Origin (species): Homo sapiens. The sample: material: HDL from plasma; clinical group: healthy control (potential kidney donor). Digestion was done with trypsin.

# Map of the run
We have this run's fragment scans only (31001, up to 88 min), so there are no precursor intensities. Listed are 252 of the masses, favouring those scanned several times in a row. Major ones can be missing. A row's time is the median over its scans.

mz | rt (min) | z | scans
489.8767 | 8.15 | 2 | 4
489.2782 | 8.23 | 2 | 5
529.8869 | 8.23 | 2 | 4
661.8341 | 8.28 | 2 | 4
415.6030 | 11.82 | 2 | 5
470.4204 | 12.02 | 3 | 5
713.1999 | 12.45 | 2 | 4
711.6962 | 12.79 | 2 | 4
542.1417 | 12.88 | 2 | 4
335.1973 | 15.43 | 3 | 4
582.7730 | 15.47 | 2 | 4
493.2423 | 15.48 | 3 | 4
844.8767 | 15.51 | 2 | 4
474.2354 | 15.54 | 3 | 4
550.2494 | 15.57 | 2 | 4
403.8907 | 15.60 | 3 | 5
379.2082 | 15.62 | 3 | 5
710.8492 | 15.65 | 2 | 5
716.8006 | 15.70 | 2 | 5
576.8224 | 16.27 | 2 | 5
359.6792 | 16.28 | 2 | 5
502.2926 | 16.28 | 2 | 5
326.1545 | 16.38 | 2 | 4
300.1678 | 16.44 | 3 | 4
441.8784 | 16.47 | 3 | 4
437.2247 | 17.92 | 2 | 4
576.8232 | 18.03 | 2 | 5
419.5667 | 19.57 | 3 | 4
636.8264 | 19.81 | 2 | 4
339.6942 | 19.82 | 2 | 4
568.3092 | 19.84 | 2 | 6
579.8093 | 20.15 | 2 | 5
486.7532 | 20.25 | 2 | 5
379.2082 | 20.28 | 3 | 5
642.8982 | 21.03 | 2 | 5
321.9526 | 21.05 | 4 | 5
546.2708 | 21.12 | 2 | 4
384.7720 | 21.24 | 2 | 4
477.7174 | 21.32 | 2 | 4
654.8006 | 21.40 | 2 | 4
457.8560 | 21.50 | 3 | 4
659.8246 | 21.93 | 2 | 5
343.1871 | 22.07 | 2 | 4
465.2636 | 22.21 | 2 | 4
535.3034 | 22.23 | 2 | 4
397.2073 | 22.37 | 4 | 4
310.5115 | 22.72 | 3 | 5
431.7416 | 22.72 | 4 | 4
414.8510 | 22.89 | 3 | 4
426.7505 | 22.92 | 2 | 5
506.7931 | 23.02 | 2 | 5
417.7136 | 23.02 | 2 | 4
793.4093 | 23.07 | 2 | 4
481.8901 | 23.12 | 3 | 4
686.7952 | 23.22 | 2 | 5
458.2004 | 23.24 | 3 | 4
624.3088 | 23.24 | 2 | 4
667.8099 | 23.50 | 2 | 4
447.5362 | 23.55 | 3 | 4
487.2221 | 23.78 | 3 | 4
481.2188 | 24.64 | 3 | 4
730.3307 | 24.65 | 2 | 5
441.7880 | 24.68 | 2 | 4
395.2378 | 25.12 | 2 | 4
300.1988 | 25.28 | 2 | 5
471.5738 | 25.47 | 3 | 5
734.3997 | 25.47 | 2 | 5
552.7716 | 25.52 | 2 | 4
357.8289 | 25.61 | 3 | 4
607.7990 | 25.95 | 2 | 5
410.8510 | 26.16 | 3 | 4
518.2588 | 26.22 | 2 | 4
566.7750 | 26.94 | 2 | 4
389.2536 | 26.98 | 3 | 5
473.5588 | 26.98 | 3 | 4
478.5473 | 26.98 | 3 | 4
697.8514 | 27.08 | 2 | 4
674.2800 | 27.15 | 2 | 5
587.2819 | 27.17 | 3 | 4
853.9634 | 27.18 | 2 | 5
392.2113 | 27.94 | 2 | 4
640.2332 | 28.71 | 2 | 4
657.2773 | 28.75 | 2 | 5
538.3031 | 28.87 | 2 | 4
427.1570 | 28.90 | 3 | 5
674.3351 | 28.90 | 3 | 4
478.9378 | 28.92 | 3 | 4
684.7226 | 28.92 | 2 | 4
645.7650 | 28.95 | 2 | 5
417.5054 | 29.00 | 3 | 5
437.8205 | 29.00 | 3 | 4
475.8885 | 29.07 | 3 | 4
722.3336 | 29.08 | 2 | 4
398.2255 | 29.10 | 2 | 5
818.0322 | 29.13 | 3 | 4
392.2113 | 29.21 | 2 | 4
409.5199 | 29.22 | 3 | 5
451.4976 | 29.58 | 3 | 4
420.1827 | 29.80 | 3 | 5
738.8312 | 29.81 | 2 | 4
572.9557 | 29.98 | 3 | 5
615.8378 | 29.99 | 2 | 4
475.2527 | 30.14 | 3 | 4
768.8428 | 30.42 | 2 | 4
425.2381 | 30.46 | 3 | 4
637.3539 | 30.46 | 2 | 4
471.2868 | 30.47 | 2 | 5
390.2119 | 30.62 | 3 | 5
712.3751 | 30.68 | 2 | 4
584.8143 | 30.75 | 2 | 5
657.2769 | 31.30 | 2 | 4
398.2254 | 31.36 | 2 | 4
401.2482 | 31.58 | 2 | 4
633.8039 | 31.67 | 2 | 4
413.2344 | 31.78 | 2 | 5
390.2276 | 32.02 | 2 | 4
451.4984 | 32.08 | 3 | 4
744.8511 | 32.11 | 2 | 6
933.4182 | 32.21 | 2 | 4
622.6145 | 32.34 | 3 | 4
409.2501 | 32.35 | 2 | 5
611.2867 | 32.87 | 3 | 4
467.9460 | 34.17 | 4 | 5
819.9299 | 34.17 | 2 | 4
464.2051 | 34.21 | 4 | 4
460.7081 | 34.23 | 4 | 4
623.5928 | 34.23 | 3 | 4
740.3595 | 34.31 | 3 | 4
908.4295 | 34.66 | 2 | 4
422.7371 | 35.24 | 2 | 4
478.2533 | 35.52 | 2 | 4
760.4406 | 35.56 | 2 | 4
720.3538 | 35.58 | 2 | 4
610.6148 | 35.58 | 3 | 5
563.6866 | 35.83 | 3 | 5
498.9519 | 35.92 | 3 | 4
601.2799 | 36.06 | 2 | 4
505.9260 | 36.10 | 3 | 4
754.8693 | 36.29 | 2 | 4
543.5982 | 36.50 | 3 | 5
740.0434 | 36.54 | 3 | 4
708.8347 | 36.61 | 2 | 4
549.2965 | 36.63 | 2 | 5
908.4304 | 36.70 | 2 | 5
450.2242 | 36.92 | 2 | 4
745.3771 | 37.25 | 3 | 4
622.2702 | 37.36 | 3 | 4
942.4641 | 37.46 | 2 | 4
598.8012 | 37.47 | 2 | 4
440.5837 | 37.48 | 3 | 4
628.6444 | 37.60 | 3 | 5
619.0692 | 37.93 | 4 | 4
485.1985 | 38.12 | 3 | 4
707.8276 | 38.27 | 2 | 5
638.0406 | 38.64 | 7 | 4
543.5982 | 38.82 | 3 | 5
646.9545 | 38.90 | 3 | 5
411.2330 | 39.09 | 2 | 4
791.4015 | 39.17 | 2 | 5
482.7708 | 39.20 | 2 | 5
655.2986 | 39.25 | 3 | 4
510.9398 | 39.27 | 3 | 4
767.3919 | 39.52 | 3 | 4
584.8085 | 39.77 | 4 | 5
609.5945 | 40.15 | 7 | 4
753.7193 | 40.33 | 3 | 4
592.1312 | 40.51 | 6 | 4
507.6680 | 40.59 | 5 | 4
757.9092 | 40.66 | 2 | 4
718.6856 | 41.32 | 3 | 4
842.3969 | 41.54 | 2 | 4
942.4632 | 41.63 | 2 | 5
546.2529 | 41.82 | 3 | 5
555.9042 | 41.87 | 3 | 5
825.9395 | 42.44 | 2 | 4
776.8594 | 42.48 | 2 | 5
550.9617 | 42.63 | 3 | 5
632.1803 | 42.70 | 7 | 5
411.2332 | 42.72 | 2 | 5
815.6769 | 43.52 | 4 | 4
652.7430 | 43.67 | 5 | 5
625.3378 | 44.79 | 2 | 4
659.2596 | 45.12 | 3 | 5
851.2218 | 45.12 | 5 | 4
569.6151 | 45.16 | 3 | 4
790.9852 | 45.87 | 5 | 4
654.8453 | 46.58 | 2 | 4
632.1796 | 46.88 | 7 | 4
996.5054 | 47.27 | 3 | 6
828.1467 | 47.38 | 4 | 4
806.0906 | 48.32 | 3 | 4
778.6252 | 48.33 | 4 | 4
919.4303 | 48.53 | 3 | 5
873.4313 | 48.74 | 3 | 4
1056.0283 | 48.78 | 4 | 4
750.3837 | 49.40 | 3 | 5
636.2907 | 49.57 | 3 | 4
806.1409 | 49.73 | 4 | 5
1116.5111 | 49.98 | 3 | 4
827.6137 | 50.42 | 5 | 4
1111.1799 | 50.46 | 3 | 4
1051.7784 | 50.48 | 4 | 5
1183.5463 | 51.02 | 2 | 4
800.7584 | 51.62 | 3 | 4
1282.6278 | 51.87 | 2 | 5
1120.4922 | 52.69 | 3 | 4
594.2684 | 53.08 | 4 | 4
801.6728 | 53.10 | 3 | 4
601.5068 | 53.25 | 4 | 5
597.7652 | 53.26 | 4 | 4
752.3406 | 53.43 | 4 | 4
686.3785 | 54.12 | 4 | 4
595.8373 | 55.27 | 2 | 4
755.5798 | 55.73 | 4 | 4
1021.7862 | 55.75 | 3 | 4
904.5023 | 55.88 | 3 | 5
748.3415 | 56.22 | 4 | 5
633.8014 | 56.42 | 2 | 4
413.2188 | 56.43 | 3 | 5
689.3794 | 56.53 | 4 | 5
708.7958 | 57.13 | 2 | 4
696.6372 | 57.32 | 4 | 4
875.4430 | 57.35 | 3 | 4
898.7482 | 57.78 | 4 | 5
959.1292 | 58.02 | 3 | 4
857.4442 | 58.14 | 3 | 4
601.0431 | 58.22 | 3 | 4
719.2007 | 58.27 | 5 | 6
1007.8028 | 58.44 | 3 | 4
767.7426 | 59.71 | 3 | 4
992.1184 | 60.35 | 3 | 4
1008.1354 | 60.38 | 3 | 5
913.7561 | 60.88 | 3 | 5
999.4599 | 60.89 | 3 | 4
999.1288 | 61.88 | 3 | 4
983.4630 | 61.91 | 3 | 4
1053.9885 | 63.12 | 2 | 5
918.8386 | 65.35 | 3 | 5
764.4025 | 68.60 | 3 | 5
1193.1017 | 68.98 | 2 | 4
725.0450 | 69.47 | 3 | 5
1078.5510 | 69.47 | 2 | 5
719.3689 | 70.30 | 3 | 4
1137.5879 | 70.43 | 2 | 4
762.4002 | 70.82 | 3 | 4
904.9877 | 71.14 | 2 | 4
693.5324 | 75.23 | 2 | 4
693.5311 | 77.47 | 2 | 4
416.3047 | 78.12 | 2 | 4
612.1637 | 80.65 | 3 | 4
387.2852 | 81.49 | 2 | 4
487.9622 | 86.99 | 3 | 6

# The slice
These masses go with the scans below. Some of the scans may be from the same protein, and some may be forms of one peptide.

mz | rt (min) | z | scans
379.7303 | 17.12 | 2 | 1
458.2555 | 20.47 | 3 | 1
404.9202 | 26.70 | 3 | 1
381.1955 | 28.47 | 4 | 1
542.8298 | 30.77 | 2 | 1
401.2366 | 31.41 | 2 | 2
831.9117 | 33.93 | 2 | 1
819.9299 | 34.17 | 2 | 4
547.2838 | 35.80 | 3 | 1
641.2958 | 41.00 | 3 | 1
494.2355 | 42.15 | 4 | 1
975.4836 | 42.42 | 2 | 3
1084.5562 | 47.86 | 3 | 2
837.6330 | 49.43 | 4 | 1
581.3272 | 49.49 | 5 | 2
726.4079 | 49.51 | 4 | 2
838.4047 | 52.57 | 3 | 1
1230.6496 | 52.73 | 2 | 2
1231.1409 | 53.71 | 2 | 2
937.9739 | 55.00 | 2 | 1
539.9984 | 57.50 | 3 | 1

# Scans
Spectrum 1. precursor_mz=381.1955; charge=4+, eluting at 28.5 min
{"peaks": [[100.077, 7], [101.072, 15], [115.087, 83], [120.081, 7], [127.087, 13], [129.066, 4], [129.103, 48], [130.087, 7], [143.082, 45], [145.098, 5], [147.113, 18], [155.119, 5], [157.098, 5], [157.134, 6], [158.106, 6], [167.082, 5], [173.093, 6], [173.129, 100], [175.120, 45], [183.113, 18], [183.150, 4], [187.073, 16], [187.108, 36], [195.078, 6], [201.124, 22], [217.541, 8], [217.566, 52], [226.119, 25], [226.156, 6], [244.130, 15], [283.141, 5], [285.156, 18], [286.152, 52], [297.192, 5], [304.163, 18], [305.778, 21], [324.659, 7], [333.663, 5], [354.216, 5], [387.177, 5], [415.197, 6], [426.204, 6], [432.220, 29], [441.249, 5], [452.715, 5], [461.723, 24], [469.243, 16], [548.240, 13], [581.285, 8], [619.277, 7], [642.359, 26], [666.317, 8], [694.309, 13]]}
Fragment matches: 175.120 (y1), 304.163 (y2), 157.098 (b2), 285.156 (b3), 286.152 (y2-H2O), 129.103 (a2), 101.072 (immonium Q)
Peptide candidates:
#1 GVQRQNVYC[+57.0215]LER - 0.90

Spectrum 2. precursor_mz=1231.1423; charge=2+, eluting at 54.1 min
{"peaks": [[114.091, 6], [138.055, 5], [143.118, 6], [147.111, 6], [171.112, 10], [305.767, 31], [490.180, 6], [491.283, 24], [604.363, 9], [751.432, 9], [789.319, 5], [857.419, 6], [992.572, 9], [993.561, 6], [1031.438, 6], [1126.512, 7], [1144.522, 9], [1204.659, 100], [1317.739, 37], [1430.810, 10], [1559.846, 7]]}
Fragment matches: 147.111 (y1), 491.283 (y5), 604.363 (y6), 751.432 (y7), 992.572 (y10), 1204.659 (y12), 1317.739 (y13), 1430.810 (y14), 1559.846 (y15), 171.112 (b2), 789.319 (b8), 1031.438 (b10), 1144.522 (b11), 1126.512 (b11-H2O), 143.118 (a2)
Peptide candidates:
#1 GIETGSEDLEILPN[+0.9840]GLAFISSGLK - 0.85

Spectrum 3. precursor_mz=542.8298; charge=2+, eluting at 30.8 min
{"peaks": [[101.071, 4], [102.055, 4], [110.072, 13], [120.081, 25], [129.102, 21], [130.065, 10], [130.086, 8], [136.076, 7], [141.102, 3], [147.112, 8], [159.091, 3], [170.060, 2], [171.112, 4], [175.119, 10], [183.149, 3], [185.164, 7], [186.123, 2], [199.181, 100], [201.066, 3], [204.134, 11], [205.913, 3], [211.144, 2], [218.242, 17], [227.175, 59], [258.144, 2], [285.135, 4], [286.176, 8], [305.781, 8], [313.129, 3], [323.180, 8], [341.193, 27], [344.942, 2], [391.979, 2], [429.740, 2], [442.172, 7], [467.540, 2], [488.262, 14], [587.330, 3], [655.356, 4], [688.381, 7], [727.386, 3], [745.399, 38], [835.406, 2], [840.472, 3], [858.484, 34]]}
Fragment matches: 147.112 (y1), 341.193 (y2), 488.262 (y3), 587.330 (y4), 688.381 (y5), 745.399 (y6), 858.484 (y7), 429.740 (y7++), 227.175 (b2), 129.102 (y1-H2O), 130.086 (y1-NH3), 323.180 (y2-H2O), 727.386 (y6-H2O), 840.472 (y7-H2O), 199.181 (a2), 171.112 (int(IG)), 258.144 (int(GTV)), 110.072 (immonium H), 120.081 (immonium F)
Peptide candidates:
#1 LLIGTVFH[+57.0215]K - 0.35
#2 ILIGTVFH[+57.0215]K - 0.35
The sequence fits with Ile and with Leu.

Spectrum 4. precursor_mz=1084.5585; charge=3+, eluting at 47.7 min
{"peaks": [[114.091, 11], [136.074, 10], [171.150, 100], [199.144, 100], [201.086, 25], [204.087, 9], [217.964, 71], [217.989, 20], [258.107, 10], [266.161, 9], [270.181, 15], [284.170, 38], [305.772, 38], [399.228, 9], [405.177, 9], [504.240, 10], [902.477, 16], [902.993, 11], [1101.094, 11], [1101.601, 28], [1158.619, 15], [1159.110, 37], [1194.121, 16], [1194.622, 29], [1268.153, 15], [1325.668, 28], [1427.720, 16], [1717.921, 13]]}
Fragment matches: 284.170 (y2), 902.477 (y16++), 1101.094 (y20++), 1158.619 (y21++), 1194.121 (y22++), 199.144 (b2), 270.181 (b3), 399.228 (b4), 266.161 (y2-H2O), 171.150 (a2), 201.086 (int(AE)), 258.107 (int(AEG)), 405.177 (int(AEGF)), 136.074 (immonium Y), 1101.601 (y20++ isotope), 1194.622 (y22++ isotope)
Peptide candidates:
#1 VVAEGFDFAN[+0.9840]GINISPDGKYVYIAELLAHK - 0.50
#2 VVAEGFDFANGIN[+0.9840]ISPDGKYVYIAELLAHK - 0.15
The doubt is over which residue is modified.

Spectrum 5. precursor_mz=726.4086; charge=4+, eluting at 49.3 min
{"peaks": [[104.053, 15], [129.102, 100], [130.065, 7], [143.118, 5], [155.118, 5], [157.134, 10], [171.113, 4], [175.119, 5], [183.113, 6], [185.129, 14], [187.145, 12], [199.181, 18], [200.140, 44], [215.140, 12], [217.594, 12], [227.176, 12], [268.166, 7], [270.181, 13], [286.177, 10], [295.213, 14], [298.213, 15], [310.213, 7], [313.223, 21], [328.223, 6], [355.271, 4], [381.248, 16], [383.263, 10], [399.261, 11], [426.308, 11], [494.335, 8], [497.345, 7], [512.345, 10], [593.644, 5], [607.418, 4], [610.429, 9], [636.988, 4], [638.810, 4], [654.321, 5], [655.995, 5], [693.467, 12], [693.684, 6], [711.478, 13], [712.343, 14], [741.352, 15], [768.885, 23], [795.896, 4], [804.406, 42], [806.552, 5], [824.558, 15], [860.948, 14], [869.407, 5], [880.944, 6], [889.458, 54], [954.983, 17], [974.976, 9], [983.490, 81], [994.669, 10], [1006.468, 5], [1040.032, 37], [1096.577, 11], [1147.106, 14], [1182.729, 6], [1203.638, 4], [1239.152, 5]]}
Fragment matches: 175.119 (y1), 654.321 (y5), 741.352 (y6), 869.407 (y7), 1006.468 (y8), 638.810 (y10++), 712.343 (y11++), 768.885 (y12++), 804.406 (y13++), 860.948 (y14++), 889.458 (y15++), 954.983 (y16++), 636.988 (y16+++), 983.490 (y17++), 655.995 (y17+++), 1040.032 (y18++), 693.684 (y18+++), 1096.577 (y19++), 1147.106 (y20++), 1203.638 (y21++), 1239.152 (y22++), 200.140 (b2), 313.223 (b3), 426.308 (b4), 497.345 (b5), 610.429 (b6), 711.478 (b7), 824.558 (b8), 994.669 (b10), 1182.729 (b12), 795.896 (y13-NH3++), 880.944 (y15-NH3++), 974.976 (y17-NH3++), 183.113 (b2-NH3), 295.213 (b3-H2O), 693.467 (b7-H2O), 806.552 (b8-H2O), 143.118 (int(LG-CO)), 157.134 (int(IA-CO)), 171.113 (int(LG)), 185.129 (int(IA)), 187.145 (int(LT-CO)), 199.181 (int(LI-CO)), 215.140 (int(LT)), 227.176 (int(LI)), 268.166 (int(ALT-H2O)), 286.177 (int(ALT)), 298.213 (int(LIA)), 310.213 (int(LTL-H2O)), 328.223 (int(LTL)), 355.271 (int(KLI)), 399.261 (int(IALT)), 104.053 (immonium M)
Peptide candidates:
#1 AKLIALTLLGMGLALFRNHQSSYQTR - 0.99

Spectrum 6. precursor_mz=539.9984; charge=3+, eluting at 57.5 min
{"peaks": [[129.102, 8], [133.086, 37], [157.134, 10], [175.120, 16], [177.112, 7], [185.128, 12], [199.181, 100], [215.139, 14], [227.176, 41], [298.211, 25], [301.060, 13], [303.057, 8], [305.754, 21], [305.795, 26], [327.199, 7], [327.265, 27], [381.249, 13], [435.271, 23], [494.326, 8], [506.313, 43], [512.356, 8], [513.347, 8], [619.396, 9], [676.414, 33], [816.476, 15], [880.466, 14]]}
Fragment matches: 175.120 (y1), 435.271 (y3), 506.313 (y4), 619.396 (y5), 676.414 (y6), 880.466 (y8), 227.176 (b2), 298.211 (b3), 816.476 (y8-CH4SO), 494.326 (b5-H2O), 199.181 (a2), 157.134 (int(IA-CO)), 185.128 (int(IA)), 215.139 (int(LT))
Peptide candidates:
#1 LIALTLLGM[+15.9949]GLALFR - 0.99

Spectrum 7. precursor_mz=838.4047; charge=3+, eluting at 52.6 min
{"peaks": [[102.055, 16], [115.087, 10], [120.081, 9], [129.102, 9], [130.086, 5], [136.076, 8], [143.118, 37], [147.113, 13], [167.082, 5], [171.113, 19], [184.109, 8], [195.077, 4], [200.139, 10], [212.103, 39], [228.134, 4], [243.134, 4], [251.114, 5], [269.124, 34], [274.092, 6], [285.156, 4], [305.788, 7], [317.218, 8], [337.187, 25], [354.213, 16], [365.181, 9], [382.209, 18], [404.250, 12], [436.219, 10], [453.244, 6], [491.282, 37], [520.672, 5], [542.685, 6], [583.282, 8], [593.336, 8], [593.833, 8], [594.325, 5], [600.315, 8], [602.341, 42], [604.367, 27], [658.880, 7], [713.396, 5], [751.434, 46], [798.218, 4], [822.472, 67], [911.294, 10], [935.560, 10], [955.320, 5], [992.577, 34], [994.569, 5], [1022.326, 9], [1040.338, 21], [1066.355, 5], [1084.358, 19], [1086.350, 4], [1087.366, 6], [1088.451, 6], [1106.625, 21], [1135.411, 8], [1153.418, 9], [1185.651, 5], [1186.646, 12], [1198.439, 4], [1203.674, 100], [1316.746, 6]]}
Relative to scan 2, the neutral mass is about 51.92 Da heavier. Recurring here: scan 2's b2, y1, y5, y6, y7 and y10.
Fragment matches: 147.113 (y1), 317.218 (y3), 404.250 (y4), 491.282 (y5), 604.367 (y6), 751.434 (y7), 822.472 (y8), 935.560 (y9), 992.577 (y10), 1106.625 (y11), 1203.674 (y12), 602.341 (y12++), 1316.746 (y13), 658.880 (y13++), 171.113 (b2), 955.320 (b9), 1084.358 (b10), 129.102 (y1-H2O), 130.086 (y1-NH3), 1186.646 (y12-NH3), 593.336 (y12-H2O++), 593.833 (y12-NH3++), 1066.355 (b10-H2O), 143.118 (a2), 184.109 (int(PN-CO)), 212.103 (int(PN)), 243.134 (int(IE)), 269.124 (int(PNG)), 285.156 (int(NGL)), 382.209 (int(LPNG)), 453.244 (int(PNGLA)), 600.315 (int(PNGLAF)), 102.055 (immonium E), 120.081 (immonium F)
Peptide candidates:
#1 GIETGSEDLEILPNGLAFISSGLK with an iron(III) ion in place of three protons (+52.911 Da); the site is not settled - 0.90

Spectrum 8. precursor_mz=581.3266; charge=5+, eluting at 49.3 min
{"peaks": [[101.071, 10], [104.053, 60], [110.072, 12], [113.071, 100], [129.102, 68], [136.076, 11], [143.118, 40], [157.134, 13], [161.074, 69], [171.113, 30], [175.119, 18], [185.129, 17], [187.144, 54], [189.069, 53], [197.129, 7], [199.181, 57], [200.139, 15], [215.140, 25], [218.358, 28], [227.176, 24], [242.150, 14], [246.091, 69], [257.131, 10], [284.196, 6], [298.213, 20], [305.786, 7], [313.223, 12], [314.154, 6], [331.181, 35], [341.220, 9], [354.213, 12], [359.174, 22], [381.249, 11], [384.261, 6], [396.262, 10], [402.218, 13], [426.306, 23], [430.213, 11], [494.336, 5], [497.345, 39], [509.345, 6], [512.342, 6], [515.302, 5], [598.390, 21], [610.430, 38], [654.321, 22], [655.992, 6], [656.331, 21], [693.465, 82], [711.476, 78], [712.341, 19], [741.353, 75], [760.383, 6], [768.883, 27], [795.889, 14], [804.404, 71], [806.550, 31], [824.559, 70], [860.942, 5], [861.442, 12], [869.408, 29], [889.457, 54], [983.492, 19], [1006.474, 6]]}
Same neutral mass as scan 5, in a different charge state and at about the same time. The peaks in common include that scan's y8, y11++, y12++, y13++, y14++, y15++, y17++ and y17+++.
Fragment matches: 175.119 (y1), 654.321 (y5), 741.353 (y6), 869.408 (y7), 1006.474 (y8), 712.341 (y11++), 768.883 (y12++), 804.404 (y13++), 860.942 (y14++), 889.457 (y15++), 983.492 (y17++), 655.992 (y17+++), 200.139 (b2), 313.223 (b3), 426.306 (b4), 497.345 (b5), 610.430 (b6), 711.476 (b7), 824.559 (b8), 760.383 (y12-NH3++), 795.889 (y13-NH3++), 693.465 (b7-H2O), 806.550 (b8-H2O), 143.118 (int(LG-CO)), 157.134 (int(IA-CO)), 161.074 (int(GM-CO)), 171.113 (int(LG)), 185.129 (int(IA)), 187.144 (int(LT-CO)), 189.069 (int(GM)), 197.129 (int(LT-H2O)), 199.181 (int(LI-CO)), 215.140 (int(LT)), 227.176 (int(LI)), 242.150 (int(GLA)), 246.091 (int(GMG)), 284.196 (int(LLG)), 298.213 (int(LIA)), 359.174 (int(LGMG)), 101.071 (immonium Q), 104.053 (immonium M), 110.072 (immonium H), 136.076 (immonium Y)
Peptide candidates:
#1 AKLIALTLLGMGLALFRNHQSSYQTR - 0.99

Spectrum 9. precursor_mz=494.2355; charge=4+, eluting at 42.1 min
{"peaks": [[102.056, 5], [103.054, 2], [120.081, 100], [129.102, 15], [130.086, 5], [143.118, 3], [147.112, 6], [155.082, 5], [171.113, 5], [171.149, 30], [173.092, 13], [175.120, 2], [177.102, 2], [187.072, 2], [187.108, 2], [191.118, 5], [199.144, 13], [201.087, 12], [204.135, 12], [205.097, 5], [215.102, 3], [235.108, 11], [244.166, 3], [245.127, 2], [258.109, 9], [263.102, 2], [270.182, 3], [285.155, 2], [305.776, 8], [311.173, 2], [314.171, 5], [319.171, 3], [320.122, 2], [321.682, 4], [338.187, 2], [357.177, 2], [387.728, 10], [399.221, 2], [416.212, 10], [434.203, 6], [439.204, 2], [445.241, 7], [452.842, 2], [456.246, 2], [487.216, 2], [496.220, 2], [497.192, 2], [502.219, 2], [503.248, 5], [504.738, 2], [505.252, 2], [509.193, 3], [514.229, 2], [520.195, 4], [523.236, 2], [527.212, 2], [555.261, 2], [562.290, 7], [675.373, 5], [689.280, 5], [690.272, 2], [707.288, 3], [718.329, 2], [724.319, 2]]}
Fragment matches: 147.112 (y1), 204.135 (y2), 527.212 (y5), 434.203 (y8++), 555.261 (y11++), 199.144 (b2), 270.182 (b3), 399.221 (b4), 456.246 (b5), 718.329 (b7), 129.102 (y1-H2O), 130.086 (y1-NH3), 187.108 (y2-NH3), 509.193 (y5-H2O), 171.149 (a2), 143.118 (int(VA-CO)), 171.113 (int(VA)), 173.092 (int(AE-CO)), 177.102 (int(GF-CO)), 187.072 (int(EG)), 201.087 (int(AE)), 205.097 (int(GF)), 235.108 (int(FD-CO)), 258.109 (int(AEG)), 263.102 (int(FD)), 285.155 (int(NGI)), 320.122 (int(GFD)), 357.177 (int(VAEG)), 102.056 (immonium E), 120.081 (immonium F)
Peptide candidates:
#1 VVAEGFDFANGINISPDGK, carrying an aluminium ion in place of three protons (+23.958 Da) at an undetermined site - 0.90

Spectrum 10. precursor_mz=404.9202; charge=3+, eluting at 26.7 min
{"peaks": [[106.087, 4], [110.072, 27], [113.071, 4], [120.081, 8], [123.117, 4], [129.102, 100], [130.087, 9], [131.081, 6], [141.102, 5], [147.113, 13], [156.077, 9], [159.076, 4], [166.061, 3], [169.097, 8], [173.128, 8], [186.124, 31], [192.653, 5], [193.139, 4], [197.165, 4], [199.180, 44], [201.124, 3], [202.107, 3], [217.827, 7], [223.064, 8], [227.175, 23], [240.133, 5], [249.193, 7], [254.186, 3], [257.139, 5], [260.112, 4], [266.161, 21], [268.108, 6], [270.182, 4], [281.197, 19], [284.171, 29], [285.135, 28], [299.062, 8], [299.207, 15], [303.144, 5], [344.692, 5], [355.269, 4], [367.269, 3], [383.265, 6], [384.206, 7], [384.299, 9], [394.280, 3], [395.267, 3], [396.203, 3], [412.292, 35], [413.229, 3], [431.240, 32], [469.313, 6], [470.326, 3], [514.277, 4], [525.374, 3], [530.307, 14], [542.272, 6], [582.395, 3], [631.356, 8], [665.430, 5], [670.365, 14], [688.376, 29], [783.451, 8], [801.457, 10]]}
Fragment matches: 147.113 (y1), 284.171 (y2), 431.240 (y3), 530.307 (y4), 631.356 (y5), 688.376 (y6), 344.692 (y6++), 801.457 (y7), 186.124 (b2), 299.207 (b3), 412.292 (b4), 525.374 (b5), 582.395 (b6), 129.102 (y1-H2O), 130.087 (y1-NH3), 266.161 (y2-H2O), 413.229 (y3-H2O), 670.365 (y6-H2O), 783.451 (y7-H2O), 169.097 (b2-NH3), 281.197 (b3-H2O), 141.102 (b3-H2O++), 394.280 (b4-H2O), 395.267 (b4-NH3), 254.186 (b5-H2O++), 665.430 (b7-H2O), 384.299 (a4), 131.081 (int(GT-CO)), 159.076 (int(GT)), 173.128 (int(TV-CO)), 199.180 (int(LL-CO)), 201.124 (int(TV)), 227.175 (int(LL)), 257.139 (int(FH-CO)), 285.135 (int(FH)), 355.269 (int(KLL)), 110.072 (immonium H), 120.081 (immonium F)
Peptide candidates:
#1 GKLLIGTVFHK - 0.50
#2 GKILIGTVFHK - 0.50
The sequence fits with Ile and with Leu.

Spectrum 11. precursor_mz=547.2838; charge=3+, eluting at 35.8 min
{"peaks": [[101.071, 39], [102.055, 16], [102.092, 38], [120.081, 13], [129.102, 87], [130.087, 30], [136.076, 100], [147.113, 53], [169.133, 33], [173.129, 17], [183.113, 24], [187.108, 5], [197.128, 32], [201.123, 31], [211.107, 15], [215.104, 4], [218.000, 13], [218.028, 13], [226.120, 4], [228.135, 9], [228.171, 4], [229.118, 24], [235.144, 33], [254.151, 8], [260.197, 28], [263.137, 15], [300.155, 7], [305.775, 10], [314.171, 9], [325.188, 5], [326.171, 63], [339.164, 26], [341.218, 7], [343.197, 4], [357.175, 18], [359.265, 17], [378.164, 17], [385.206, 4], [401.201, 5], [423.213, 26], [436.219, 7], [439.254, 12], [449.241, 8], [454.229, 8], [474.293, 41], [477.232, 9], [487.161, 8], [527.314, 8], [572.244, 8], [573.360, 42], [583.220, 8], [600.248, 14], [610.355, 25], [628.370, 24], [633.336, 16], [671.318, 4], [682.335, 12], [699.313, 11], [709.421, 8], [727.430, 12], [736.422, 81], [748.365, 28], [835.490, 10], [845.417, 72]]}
Fragment matches: 147.113 (y1), 359.265 (y3), 633.336 (y5), 748.365 (y6), 845.417 (y7), 423.213 (y7++), 229.118 (b2), 357.175 (b3), 454.229 (b4), 682.335 (b6), 129.102 (y1-H2O), 130.087 (y1-NH3), 228.171 (y2-H2O), 211.107 (b2-H2O), 339.164 (b3-H2O), 436.219 (b4-H2O), 102.055 (a1), 201.123 (a2), 325.188 (int(VQP)), 326.171 (int(PVE)), 439.254 (int(PVEL)), 487.161 (int(PN[+0.9840]C[+57.0215]N)), 600.248 (int(PN[+0.9840]C[+57.0215]NL)), 699.313 (int(PN[+0.9840]C[+57.0215]NLV)), 101.071 (immonium Q)
Peptide candidates:
#1 EVQPVELPN[+0.9840]C[+57.0215]NLVK - 0.50
#2 EVQPVELPNC[+57.0215]N[+0.9840]LVK - 0.45
The doubt is over which residue is modified.

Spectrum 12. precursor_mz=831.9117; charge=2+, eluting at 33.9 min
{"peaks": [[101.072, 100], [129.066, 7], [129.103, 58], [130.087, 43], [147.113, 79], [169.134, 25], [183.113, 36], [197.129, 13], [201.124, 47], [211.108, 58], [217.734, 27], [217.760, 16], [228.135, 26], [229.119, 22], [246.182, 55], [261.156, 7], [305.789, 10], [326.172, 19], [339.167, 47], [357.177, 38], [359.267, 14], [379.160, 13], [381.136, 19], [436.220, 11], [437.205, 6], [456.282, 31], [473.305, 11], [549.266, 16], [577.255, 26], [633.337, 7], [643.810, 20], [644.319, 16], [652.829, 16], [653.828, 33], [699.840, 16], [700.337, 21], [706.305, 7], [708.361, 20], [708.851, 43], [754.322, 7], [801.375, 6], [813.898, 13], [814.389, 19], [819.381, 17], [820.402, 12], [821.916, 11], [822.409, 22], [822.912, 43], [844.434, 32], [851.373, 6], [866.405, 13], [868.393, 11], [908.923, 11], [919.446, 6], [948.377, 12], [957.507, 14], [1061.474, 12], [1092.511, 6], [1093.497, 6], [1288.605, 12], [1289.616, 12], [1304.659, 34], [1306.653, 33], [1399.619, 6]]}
Fragment matches: 147.113 (y1), 246.182 (y2), 359.267 (y3), 473.305 (y4), 633.337 (y5), 844.434 (y7), 957.507 (y8), 1306.653 (y11), 653.828 (y11++), 229.119 (b2), 357.177 (b3), 706.305 (b6), 819.381 (b7), 129.103 (y1-H2O), 130.087 (y1-NH3), 456.282 (y4-NH3), 1092.511 (y9-H2O), 1093.497 (y9-NH3), 1288.605 (y11-H2O), 1289.616 (y11-NH3), 708.851 (y12-H2O++), 211.108 (b2-H2O), 339.167 (b3-H2O), 436.220 (b4-H2O), 437.205 (b4-NH3), 801.375 (b7-H2O), 1399.619 (b12-H2O), 201.124 (a2), 822.912 (prec-H2O++), 169.134 (int(PV-CO)), 197.129 (int(PV)), 228.135 (int(VQ)), 101.072 (immonium Q)
Peptide candidates:
#1 EVQPVELPNC[+57.0215]NLVK, carrying an aluminium ion in place of three protons (+23.958 Da) at an undetermined site - 0.90

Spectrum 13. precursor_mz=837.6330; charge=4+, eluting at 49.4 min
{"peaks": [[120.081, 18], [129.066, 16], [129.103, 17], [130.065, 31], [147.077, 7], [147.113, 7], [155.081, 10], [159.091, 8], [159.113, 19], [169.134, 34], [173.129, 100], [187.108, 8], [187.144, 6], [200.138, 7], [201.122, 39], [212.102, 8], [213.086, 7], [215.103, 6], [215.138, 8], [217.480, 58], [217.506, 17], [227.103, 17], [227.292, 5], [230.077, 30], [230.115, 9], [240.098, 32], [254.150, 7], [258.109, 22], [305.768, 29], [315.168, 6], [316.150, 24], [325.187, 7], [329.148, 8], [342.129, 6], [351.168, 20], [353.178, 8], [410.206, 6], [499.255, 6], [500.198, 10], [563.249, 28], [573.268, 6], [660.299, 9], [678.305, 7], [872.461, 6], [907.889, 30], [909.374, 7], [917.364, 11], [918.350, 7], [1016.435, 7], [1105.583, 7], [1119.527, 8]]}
Fragment matches: 147.113 (y1), 351.168 (y3), 563.249 (y5), 917.364 (y8), 1016.435 (y9), 907.889 (y16++), 201.122 (b2), 316.150 (b3), 678.305 (b6), 1119.527 (b10), 129.103 (y1-H2O), 500.198 (y9-NH3++), 660.299 (b6-H2O), 872.461 (b8-H2O), 173.129 (a2), 159.113 (int(SV-CO)), 187.108 (int(SV)), 187.144 (int(TL-CO)), 213.086 (int(DP)), 215.103 (int(VD)), 215.138 (int(TL)), 227.103 (int(PE)), 230.077 (int(DN)), 315.168 (int(NIS)), 342.129 (int(DPE)), 120.081 (immonium F), 159.091 (immonium W)
Peptide candidates:
#1 SLDFNTLVDNISVDPETGDLWVGC[+57.0215]HPN[+0.9840]GM[+15.9949]K - 0.90

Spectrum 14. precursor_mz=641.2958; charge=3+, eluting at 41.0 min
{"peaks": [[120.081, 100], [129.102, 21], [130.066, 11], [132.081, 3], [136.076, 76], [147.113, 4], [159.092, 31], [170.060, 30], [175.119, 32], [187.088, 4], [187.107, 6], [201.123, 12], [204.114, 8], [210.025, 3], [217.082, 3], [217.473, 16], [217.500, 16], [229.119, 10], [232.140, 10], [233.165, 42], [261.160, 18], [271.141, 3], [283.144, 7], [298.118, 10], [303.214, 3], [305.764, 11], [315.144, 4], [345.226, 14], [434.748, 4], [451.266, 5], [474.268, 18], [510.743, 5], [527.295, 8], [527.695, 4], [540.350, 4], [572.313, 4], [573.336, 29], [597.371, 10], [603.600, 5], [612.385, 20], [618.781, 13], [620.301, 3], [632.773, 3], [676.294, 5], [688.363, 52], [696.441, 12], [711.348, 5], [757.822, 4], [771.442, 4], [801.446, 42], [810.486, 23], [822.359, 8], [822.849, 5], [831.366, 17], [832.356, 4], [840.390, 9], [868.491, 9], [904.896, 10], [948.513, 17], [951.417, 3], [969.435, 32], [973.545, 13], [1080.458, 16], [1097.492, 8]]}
Fragment matches: 175.119 (y1), 771.442 (y7), 868.491 (y8), 434.748 (y8++), 618.781 (y11++), 676.294 (y12++), 757.822 (y13++), 831.366 (y14++), 904.896 (y15++), 603.600 (y15+++), 261.160 (b2), 822.359 (y14-H2O++), 822.849 (y14-NH3++), 233.165 (a2), 120.081 (immonium F), 136.076 (immonium Y)
Peptide candidates:
#1 IFFYDSENPPASEVLR + a potassium ion in place of a proton (+37.956 Da) (site open) - 0.90

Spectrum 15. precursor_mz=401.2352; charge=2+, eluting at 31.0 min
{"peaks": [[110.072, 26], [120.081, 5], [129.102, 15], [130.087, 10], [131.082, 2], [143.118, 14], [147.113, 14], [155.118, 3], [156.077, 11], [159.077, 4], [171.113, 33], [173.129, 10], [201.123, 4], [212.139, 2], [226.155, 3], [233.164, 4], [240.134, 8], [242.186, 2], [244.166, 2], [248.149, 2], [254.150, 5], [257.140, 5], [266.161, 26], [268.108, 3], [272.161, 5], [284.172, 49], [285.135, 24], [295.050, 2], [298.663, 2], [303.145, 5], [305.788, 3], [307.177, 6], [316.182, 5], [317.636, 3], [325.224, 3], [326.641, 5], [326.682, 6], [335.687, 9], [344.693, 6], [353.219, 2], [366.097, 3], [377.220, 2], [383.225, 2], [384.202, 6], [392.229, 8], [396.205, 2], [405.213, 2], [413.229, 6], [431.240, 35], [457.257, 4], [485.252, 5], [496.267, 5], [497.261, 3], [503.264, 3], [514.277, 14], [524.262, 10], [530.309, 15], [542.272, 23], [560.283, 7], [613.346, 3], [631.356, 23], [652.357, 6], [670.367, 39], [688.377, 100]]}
Fragment matches: 147.113 (y1), 284.172 (y2), 431.240 (y3), 530.309 (y4), 631.356 (y5), 316.182 (y5++), 688.377 (y6), 344.693 (y6++), 171.113 (b2), 272.161 (b3), 129.102 (y1-H2O), 130.087 (y1-NH3), 266.161 (y2-H2O), 413.229 (y3-H2O), 613.346 (y5-H2O), 307.177 (y5-H2O++), 670.367 (y6-H2O), 335.687 (y6-H2O++), 254.150 (b3-H2O), 353.219 (b4-H2O), 143.118 (a2), 244.166 (a3), 392.229 (prec-H2O++), 131.082 (int(GT-CO)), 159.077 (int(GT)), 173.129 (int(TV-CO)), 201.123 (int(TV)), 257.140 (int(FH-CO)), 285.135 (int(FH)), 384.202 (int(VFH)), 405.213 (int(GTVF)), 485.252 (int(TVFH)), 110.072 (immonium H), 120.081 (immonium F)
Peptide candidates:
#1 IGTVFHK - 0.99

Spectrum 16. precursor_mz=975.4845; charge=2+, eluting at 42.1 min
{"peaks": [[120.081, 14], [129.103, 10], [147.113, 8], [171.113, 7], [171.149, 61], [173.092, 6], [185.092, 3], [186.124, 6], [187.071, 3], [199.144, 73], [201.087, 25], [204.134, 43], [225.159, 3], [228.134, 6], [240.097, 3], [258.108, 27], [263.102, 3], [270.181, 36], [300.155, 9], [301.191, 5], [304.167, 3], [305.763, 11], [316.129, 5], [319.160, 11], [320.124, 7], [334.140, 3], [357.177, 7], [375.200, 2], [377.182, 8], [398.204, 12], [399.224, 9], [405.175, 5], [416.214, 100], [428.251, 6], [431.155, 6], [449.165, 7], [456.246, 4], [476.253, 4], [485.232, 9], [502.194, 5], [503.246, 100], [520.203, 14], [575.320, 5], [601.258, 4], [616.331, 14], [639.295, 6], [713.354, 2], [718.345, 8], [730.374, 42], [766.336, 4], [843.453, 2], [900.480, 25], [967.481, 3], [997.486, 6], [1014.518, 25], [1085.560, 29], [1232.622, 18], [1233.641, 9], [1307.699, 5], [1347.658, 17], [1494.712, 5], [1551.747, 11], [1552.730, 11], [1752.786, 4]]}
Compared with scan 9, the neutral mass is about 23.96 Da lighter. Shared peaks include that scan's b2, b3, b4, b5, b7, y1 and y2. Moved by the same mass: scan 9's y5 to 503.246.
Fragment matches: 147.113 (y1), 204.134 (y2), 319.160 (y3), 416.214 (y4), 503.246 (y5), 616.331 (y6), 730.374 (y7), 843.453 (y8), 900.480 (y9), 1014.518 (y10), 1085.560 (y11), 1232.622 (y12), 1347.658 (y13), 1494.712 (y14), 1551.747 (y15), 199.144 (b2), 270.181 (b3), 399.224 (b4), 456.246 (b5), 718.345 (b7), 129.103 (y1-H2O), 186.124 (y2-H2O), 398.204 (y4-H2O), 485.232 (y5-H2O), 713.354 (y7-NH3), 997.486 (y10-NH3), 171.149 (a2), 428.251 (a5), 171.113 (int(VA)), 173.092 (int(AE-CO)), 185.092 (int(SP)), 187.071 (int(EG)), 201.087 (int(AE)), 228.134 (int(IN)), 240.097 (int(AEG-H2O)), 258.108 (int(AEG)), 263.102 (int(FD)), 300.155 (int(VAE)), 316.129 (int(EGF-H2O)), 320.124 (int(GFD)), 334.140 (int(EGF)), 357.177 (int(VAEG)), 405.175 (int(AEGF)), 449.165 (int(EGFD)), 120.081 (immonium F)
Peptide candidates:
#1 VVAEGFDFANGINISPDGK - 0.99

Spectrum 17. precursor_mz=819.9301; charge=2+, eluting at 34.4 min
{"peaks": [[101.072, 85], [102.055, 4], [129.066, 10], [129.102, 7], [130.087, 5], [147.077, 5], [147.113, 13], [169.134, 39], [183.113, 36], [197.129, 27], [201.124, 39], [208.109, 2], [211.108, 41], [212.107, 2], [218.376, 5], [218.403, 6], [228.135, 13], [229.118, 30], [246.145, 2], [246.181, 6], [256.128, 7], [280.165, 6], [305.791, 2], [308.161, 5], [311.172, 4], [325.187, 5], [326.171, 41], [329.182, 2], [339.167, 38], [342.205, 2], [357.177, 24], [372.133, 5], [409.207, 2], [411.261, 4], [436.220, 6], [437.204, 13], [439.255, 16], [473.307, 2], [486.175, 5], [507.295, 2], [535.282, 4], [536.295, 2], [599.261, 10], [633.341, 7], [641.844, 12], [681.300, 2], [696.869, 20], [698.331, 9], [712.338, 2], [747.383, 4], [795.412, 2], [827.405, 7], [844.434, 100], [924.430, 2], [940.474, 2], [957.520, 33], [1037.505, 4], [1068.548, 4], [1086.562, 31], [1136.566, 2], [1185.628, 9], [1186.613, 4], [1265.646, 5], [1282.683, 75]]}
Relative to scan 12, the neutral mass is about 23.96 Da lighter. Recurring here: that scan's b2, b3, y1, y2, y4, y5, y7 and y8. Moved by the same mass, divided by the ion's charge: that scan's y11 to 1282.683, y11++ to 641.844.
Fragment matches: 147.113 (y1), 246.181 (y2), 473.307 (y4), 633.341 (y5), 747.383 (y6), 844.434 (y7), 957.520 (y8), 1086.562 (y9), 1185.628 (y10), 1282.683 (y11), 641.844 (y11++), 229.118 (b2), 357.177 (b3), 129.102 (y1-H2O), 130.087 (y1-NH3), 827.405 (y7-NH3), 1068.548 (y9-H2O), 1265.646 (y11-NH3), 696.869 (y12-H2O++), 211.108 (b2-H2O), 339.167 (b3-H2O), 436.220 (b4-H2O), 437.204 (b4-NH3), 102.055 (a1), 201.124 (a2), 329.182 (a3), 169.134 (int(PV-CO)), 197.129 (int(PV)), 228.135 (int(VQ)), 308.161 (int(PVE-H2O)), 325.187 (int(VQP)), 326.171 (int(PVE)), 342.205 (int(VEL)), 372.133 (int(PNC[+57.0215])), 439.255 (int(PVEL)), 486.175 (int(PNC[+57.0215]N)), 599.261 (int(PNC[+57.0215]NL)), 698.331 (int(PNC[+57.0215]NLV)), 101.072 (immonium Q)
Peptide candidates:
#1 EVQPVELPNC[+57.0215]NLVK - 0.99

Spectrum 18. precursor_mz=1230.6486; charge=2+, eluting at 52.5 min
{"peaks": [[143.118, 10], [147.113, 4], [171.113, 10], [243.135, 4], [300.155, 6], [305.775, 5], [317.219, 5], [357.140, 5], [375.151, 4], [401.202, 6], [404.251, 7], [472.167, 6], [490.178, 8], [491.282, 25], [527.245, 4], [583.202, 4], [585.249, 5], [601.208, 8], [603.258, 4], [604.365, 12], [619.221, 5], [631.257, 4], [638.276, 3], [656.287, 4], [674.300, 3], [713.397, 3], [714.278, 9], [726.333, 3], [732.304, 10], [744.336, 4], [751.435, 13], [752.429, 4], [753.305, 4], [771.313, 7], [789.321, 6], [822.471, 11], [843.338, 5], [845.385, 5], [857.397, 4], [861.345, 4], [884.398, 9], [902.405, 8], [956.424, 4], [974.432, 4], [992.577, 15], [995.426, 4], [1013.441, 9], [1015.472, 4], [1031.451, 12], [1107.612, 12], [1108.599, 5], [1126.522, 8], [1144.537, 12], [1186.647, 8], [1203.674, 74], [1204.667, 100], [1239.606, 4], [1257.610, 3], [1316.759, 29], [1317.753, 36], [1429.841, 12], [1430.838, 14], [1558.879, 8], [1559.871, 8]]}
Relative to scan 2, the neutral mass is about 0.99 Da lighter. The peaks in common include that scan's b8, b10, b11, y1, y5, y6, y7 and y10. Moved by the same mass: scan 2's y12 to 1203.674, y13 to 1316.759, y14 to 1429.841, y15 to 1558.879.
Fragment matches: 147.113 (y1), 317.219 (y3), 404.251 (y4), 491.282 (y5), 604.365 (y6), 751.435 (y7), 822.471 (y8), 992.577 (y10), 1203.674 (y12), 1316.759 (y13), 1429.841 (y14), 1558.879 (y15), 171.113 (b2), 300.155 (b3), 401.202 (b4), 674.300 (b7), 789.321 (b8), 902.405 (b9), 1031.451 (b10), 1144.537 (b11), 1257.610 (b12), 1186.647 (y12-NH3), 527.245 (b6-H2O), 656.287 (b7-H2O), 771.313 (b8-H2O), 884.398 (b9-H2O), 1013.441 (b10-H2O), 1126.522 (b11-H2O), 1239.606 (b12-H2O), 143.118 (a2), 243.135 (int(IE)), 375.151 (int(ETGS)), 1204.667 (y12 isotope), 1317.753 (y13 isotope), 1430.838 (y14 isotope), 1559.871 (y15 isotope)
Peptide candidates:
#1 GIETGSEDLEILPNGLAFISSGLK - 0.99

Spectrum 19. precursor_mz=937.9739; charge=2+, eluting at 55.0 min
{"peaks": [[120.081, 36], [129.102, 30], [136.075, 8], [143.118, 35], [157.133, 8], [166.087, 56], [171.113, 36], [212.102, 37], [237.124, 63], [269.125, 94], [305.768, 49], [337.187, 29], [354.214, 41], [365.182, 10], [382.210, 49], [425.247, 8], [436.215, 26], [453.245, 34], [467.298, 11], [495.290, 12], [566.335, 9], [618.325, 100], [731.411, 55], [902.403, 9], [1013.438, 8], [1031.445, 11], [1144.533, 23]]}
Compared with scan 18, this peptide measures about 585.35 Da lighter. Shared peaks include scan 18's b2, b9, b10 and b11. Shifted by that mass: that scan's y7 to 166.087 (y1 here), y8 to 237.124 (y2 here), y12 to 618.325 (y6 here), y13 to 731.411 (y7 here).
Fragment matches: 166.087 (y1), 237.124 (y2), 618.325 (y6), 731.411 (y7), 171.113 (b2), 902.403 (b9), 1031.445 (b10), 1144.533 (b11), 1013.438 (b10-H2O), 143.118 (a2), 212.102 (int(PN)), 269.125 (int(PNG)), 382.210 (int(LPNG)), 453.245 (int(PNGLA)), 120.081 (immonium F)
Peptide candidates:
#1 GIETGSEDLEILPNGLAF - 0.90

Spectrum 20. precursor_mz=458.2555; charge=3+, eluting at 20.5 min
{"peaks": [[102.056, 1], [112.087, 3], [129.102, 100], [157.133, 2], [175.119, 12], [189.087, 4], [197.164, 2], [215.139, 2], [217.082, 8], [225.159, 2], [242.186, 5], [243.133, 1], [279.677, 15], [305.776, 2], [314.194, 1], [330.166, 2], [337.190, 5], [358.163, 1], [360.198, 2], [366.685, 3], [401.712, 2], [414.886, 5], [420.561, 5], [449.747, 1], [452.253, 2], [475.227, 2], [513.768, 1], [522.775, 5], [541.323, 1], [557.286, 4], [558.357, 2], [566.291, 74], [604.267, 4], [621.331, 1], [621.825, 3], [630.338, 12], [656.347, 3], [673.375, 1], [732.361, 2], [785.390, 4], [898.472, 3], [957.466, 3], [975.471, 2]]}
Fragment matches: 175.119 (y1), 279.677 (y4++), 673.375 (y5), 337.190 (y5++), 401.712 (y6++), 522.775 (y8++), 566.291 (y9++), 630.338 (y10++), 420.561 (y10+++), 242.186 (b2), 314.194 (y2-NH3), 541.323 (y4-NH3), 656.347 (y5-NH3), 785.390 (y6-NH3), 898.472 (y7-NH3), 513.768 (y8-H2O++), 557.286 (y9-H2O++), 621.331 (y10-H2O++), 621.825 (y10-NH3++), 225.159 (b2-NH3), 452.253 (prec-H2O+++), 189.087 (int(SE-CO)), 215.139 (int(EL-CO)), 217.082 (int(SE)), 243.133 (int(EL)), 330.166 (int(SEL)), 358.163 (int(LED)), 102.056 (immonium E), 112.087 (immonium R-NH3)
Peptide candidates:
#1 LKSELEDNIRR - 0.99

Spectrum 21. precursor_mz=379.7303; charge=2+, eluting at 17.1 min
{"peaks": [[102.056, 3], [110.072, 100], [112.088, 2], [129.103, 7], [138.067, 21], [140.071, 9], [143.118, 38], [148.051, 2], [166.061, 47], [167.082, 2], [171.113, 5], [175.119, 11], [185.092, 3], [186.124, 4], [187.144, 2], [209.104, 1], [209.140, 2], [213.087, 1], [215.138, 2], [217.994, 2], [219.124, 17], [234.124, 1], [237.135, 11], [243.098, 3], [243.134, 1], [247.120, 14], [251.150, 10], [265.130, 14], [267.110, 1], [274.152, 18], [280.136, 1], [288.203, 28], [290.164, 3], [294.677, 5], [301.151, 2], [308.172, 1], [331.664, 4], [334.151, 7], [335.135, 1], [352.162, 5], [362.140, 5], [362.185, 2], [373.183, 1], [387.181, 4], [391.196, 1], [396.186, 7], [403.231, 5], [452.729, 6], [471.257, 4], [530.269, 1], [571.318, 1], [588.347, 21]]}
Fragment matches: 175.119 (y1), 288.203 (y2), 403.231 (y3), 588.347 (y5), 294.677 (y5++), 171.113 (b2), 471.257 (b5), 571.318 (y5-NH3), 143.118 (a2), 301.151 (int(GKD)), 112.088 (immonium R-NH3)
Peptide candidates:
#1 GIGKDIR - 0.95

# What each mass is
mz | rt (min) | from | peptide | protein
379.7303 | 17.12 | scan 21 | GIGKDIR | APOL1
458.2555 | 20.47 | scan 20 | LKSELEDNIRR | APOL1
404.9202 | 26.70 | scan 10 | GKLLIGTVFHK (I or L uncertain) | PON1 (or a close relative)
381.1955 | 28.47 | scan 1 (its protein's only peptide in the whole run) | GVQRQNVYC[+57.0215]LER | ADAMTS7 (rests on one peptide)
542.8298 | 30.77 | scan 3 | LLIGTVFH[+57.0215]K (only a guess) | PON1 (or a close relative), if the peptide is right
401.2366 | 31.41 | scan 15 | IGTVFHK | PON1 (or a close relative)
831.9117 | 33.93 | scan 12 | EVQPVELPNC[+57.0215]NLVK, carrying an aluminium ion in place of three protons (+23.958 Da) at an undetermined site | PON1
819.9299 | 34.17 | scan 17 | EVQPVELPNC[+57.0215]NLVK | PON1
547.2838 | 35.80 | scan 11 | EVQPVELPN[+0.9840]C[+57.0215]NLVK (site uncertain) | PON1
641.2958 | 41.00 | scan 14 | IFFYDSENPPASEVLR + a potassium ion in place of a proton (+37.956 Da) (site open) | PON1
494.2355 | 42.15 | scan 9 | VVAEGFDFANGINISPDGK with an aluminium ion in place of three protons (+23.958 Da) (unlocalised) | PON1
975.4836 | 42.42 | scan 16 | VVAEGFDFANGINISPDGK | PON1
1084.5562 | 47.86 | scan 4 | VVAEGFDFAN[+0.9840]GINISPDGKYVYIAELLAHK (uncertain) | PON1, if the peptide is right
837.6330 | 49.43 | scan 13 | SLDFNTLVDNISVDPETGDLWVGC[+57.0215]HPN[+0.9840]GM[+15.9949]K | PON1
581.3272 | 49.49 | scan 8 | AKLIALTLLGMGLALFRNHQSSYQTR | PON1
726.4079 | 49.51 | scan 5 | AKLIALTLLGMGLALFRNHQSSYQTR | PON1
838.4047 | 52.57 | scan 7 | GIETGSEDLEILPNGLAFISSGLK with an iron(III) ion in place of three protons (+52.911 Da); the site is not settled | PON1
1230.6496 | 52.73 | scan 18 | GIETGSEDLEILPNGLAFISSGLK | PON1
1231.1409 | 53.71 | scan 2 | GIETGSEDLEILPN[+0.9840]GLAFISSGLK | PON1
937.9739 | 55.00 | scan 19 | GIETGSEDLEILPNGLAF | PON1
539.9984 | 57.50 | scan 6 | LIALTLLGM[+15.9949]GLALFR | PON1

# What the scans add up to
- Scans 2, 5, 6, 7, 8, 9, 10, 11, 12, 13, 14, 15, 16, 17, 18 and 19: 10 peptides of Serum paraoxonase/arylesterase 1 (PON1, P27169). These scans cover residues 2-27, 33-70, 215-233, 261-306 and 339-349 of its 355 residues. 2 of the peptides could also come from a close relative. Scans 3 and 4 may belong here too.
- Scans 20 and 21: 2 peptides of Apolipoprotein L1 (APOL1, O14791). These scans cover residues 147-157 and 278-284 of its 398 residues.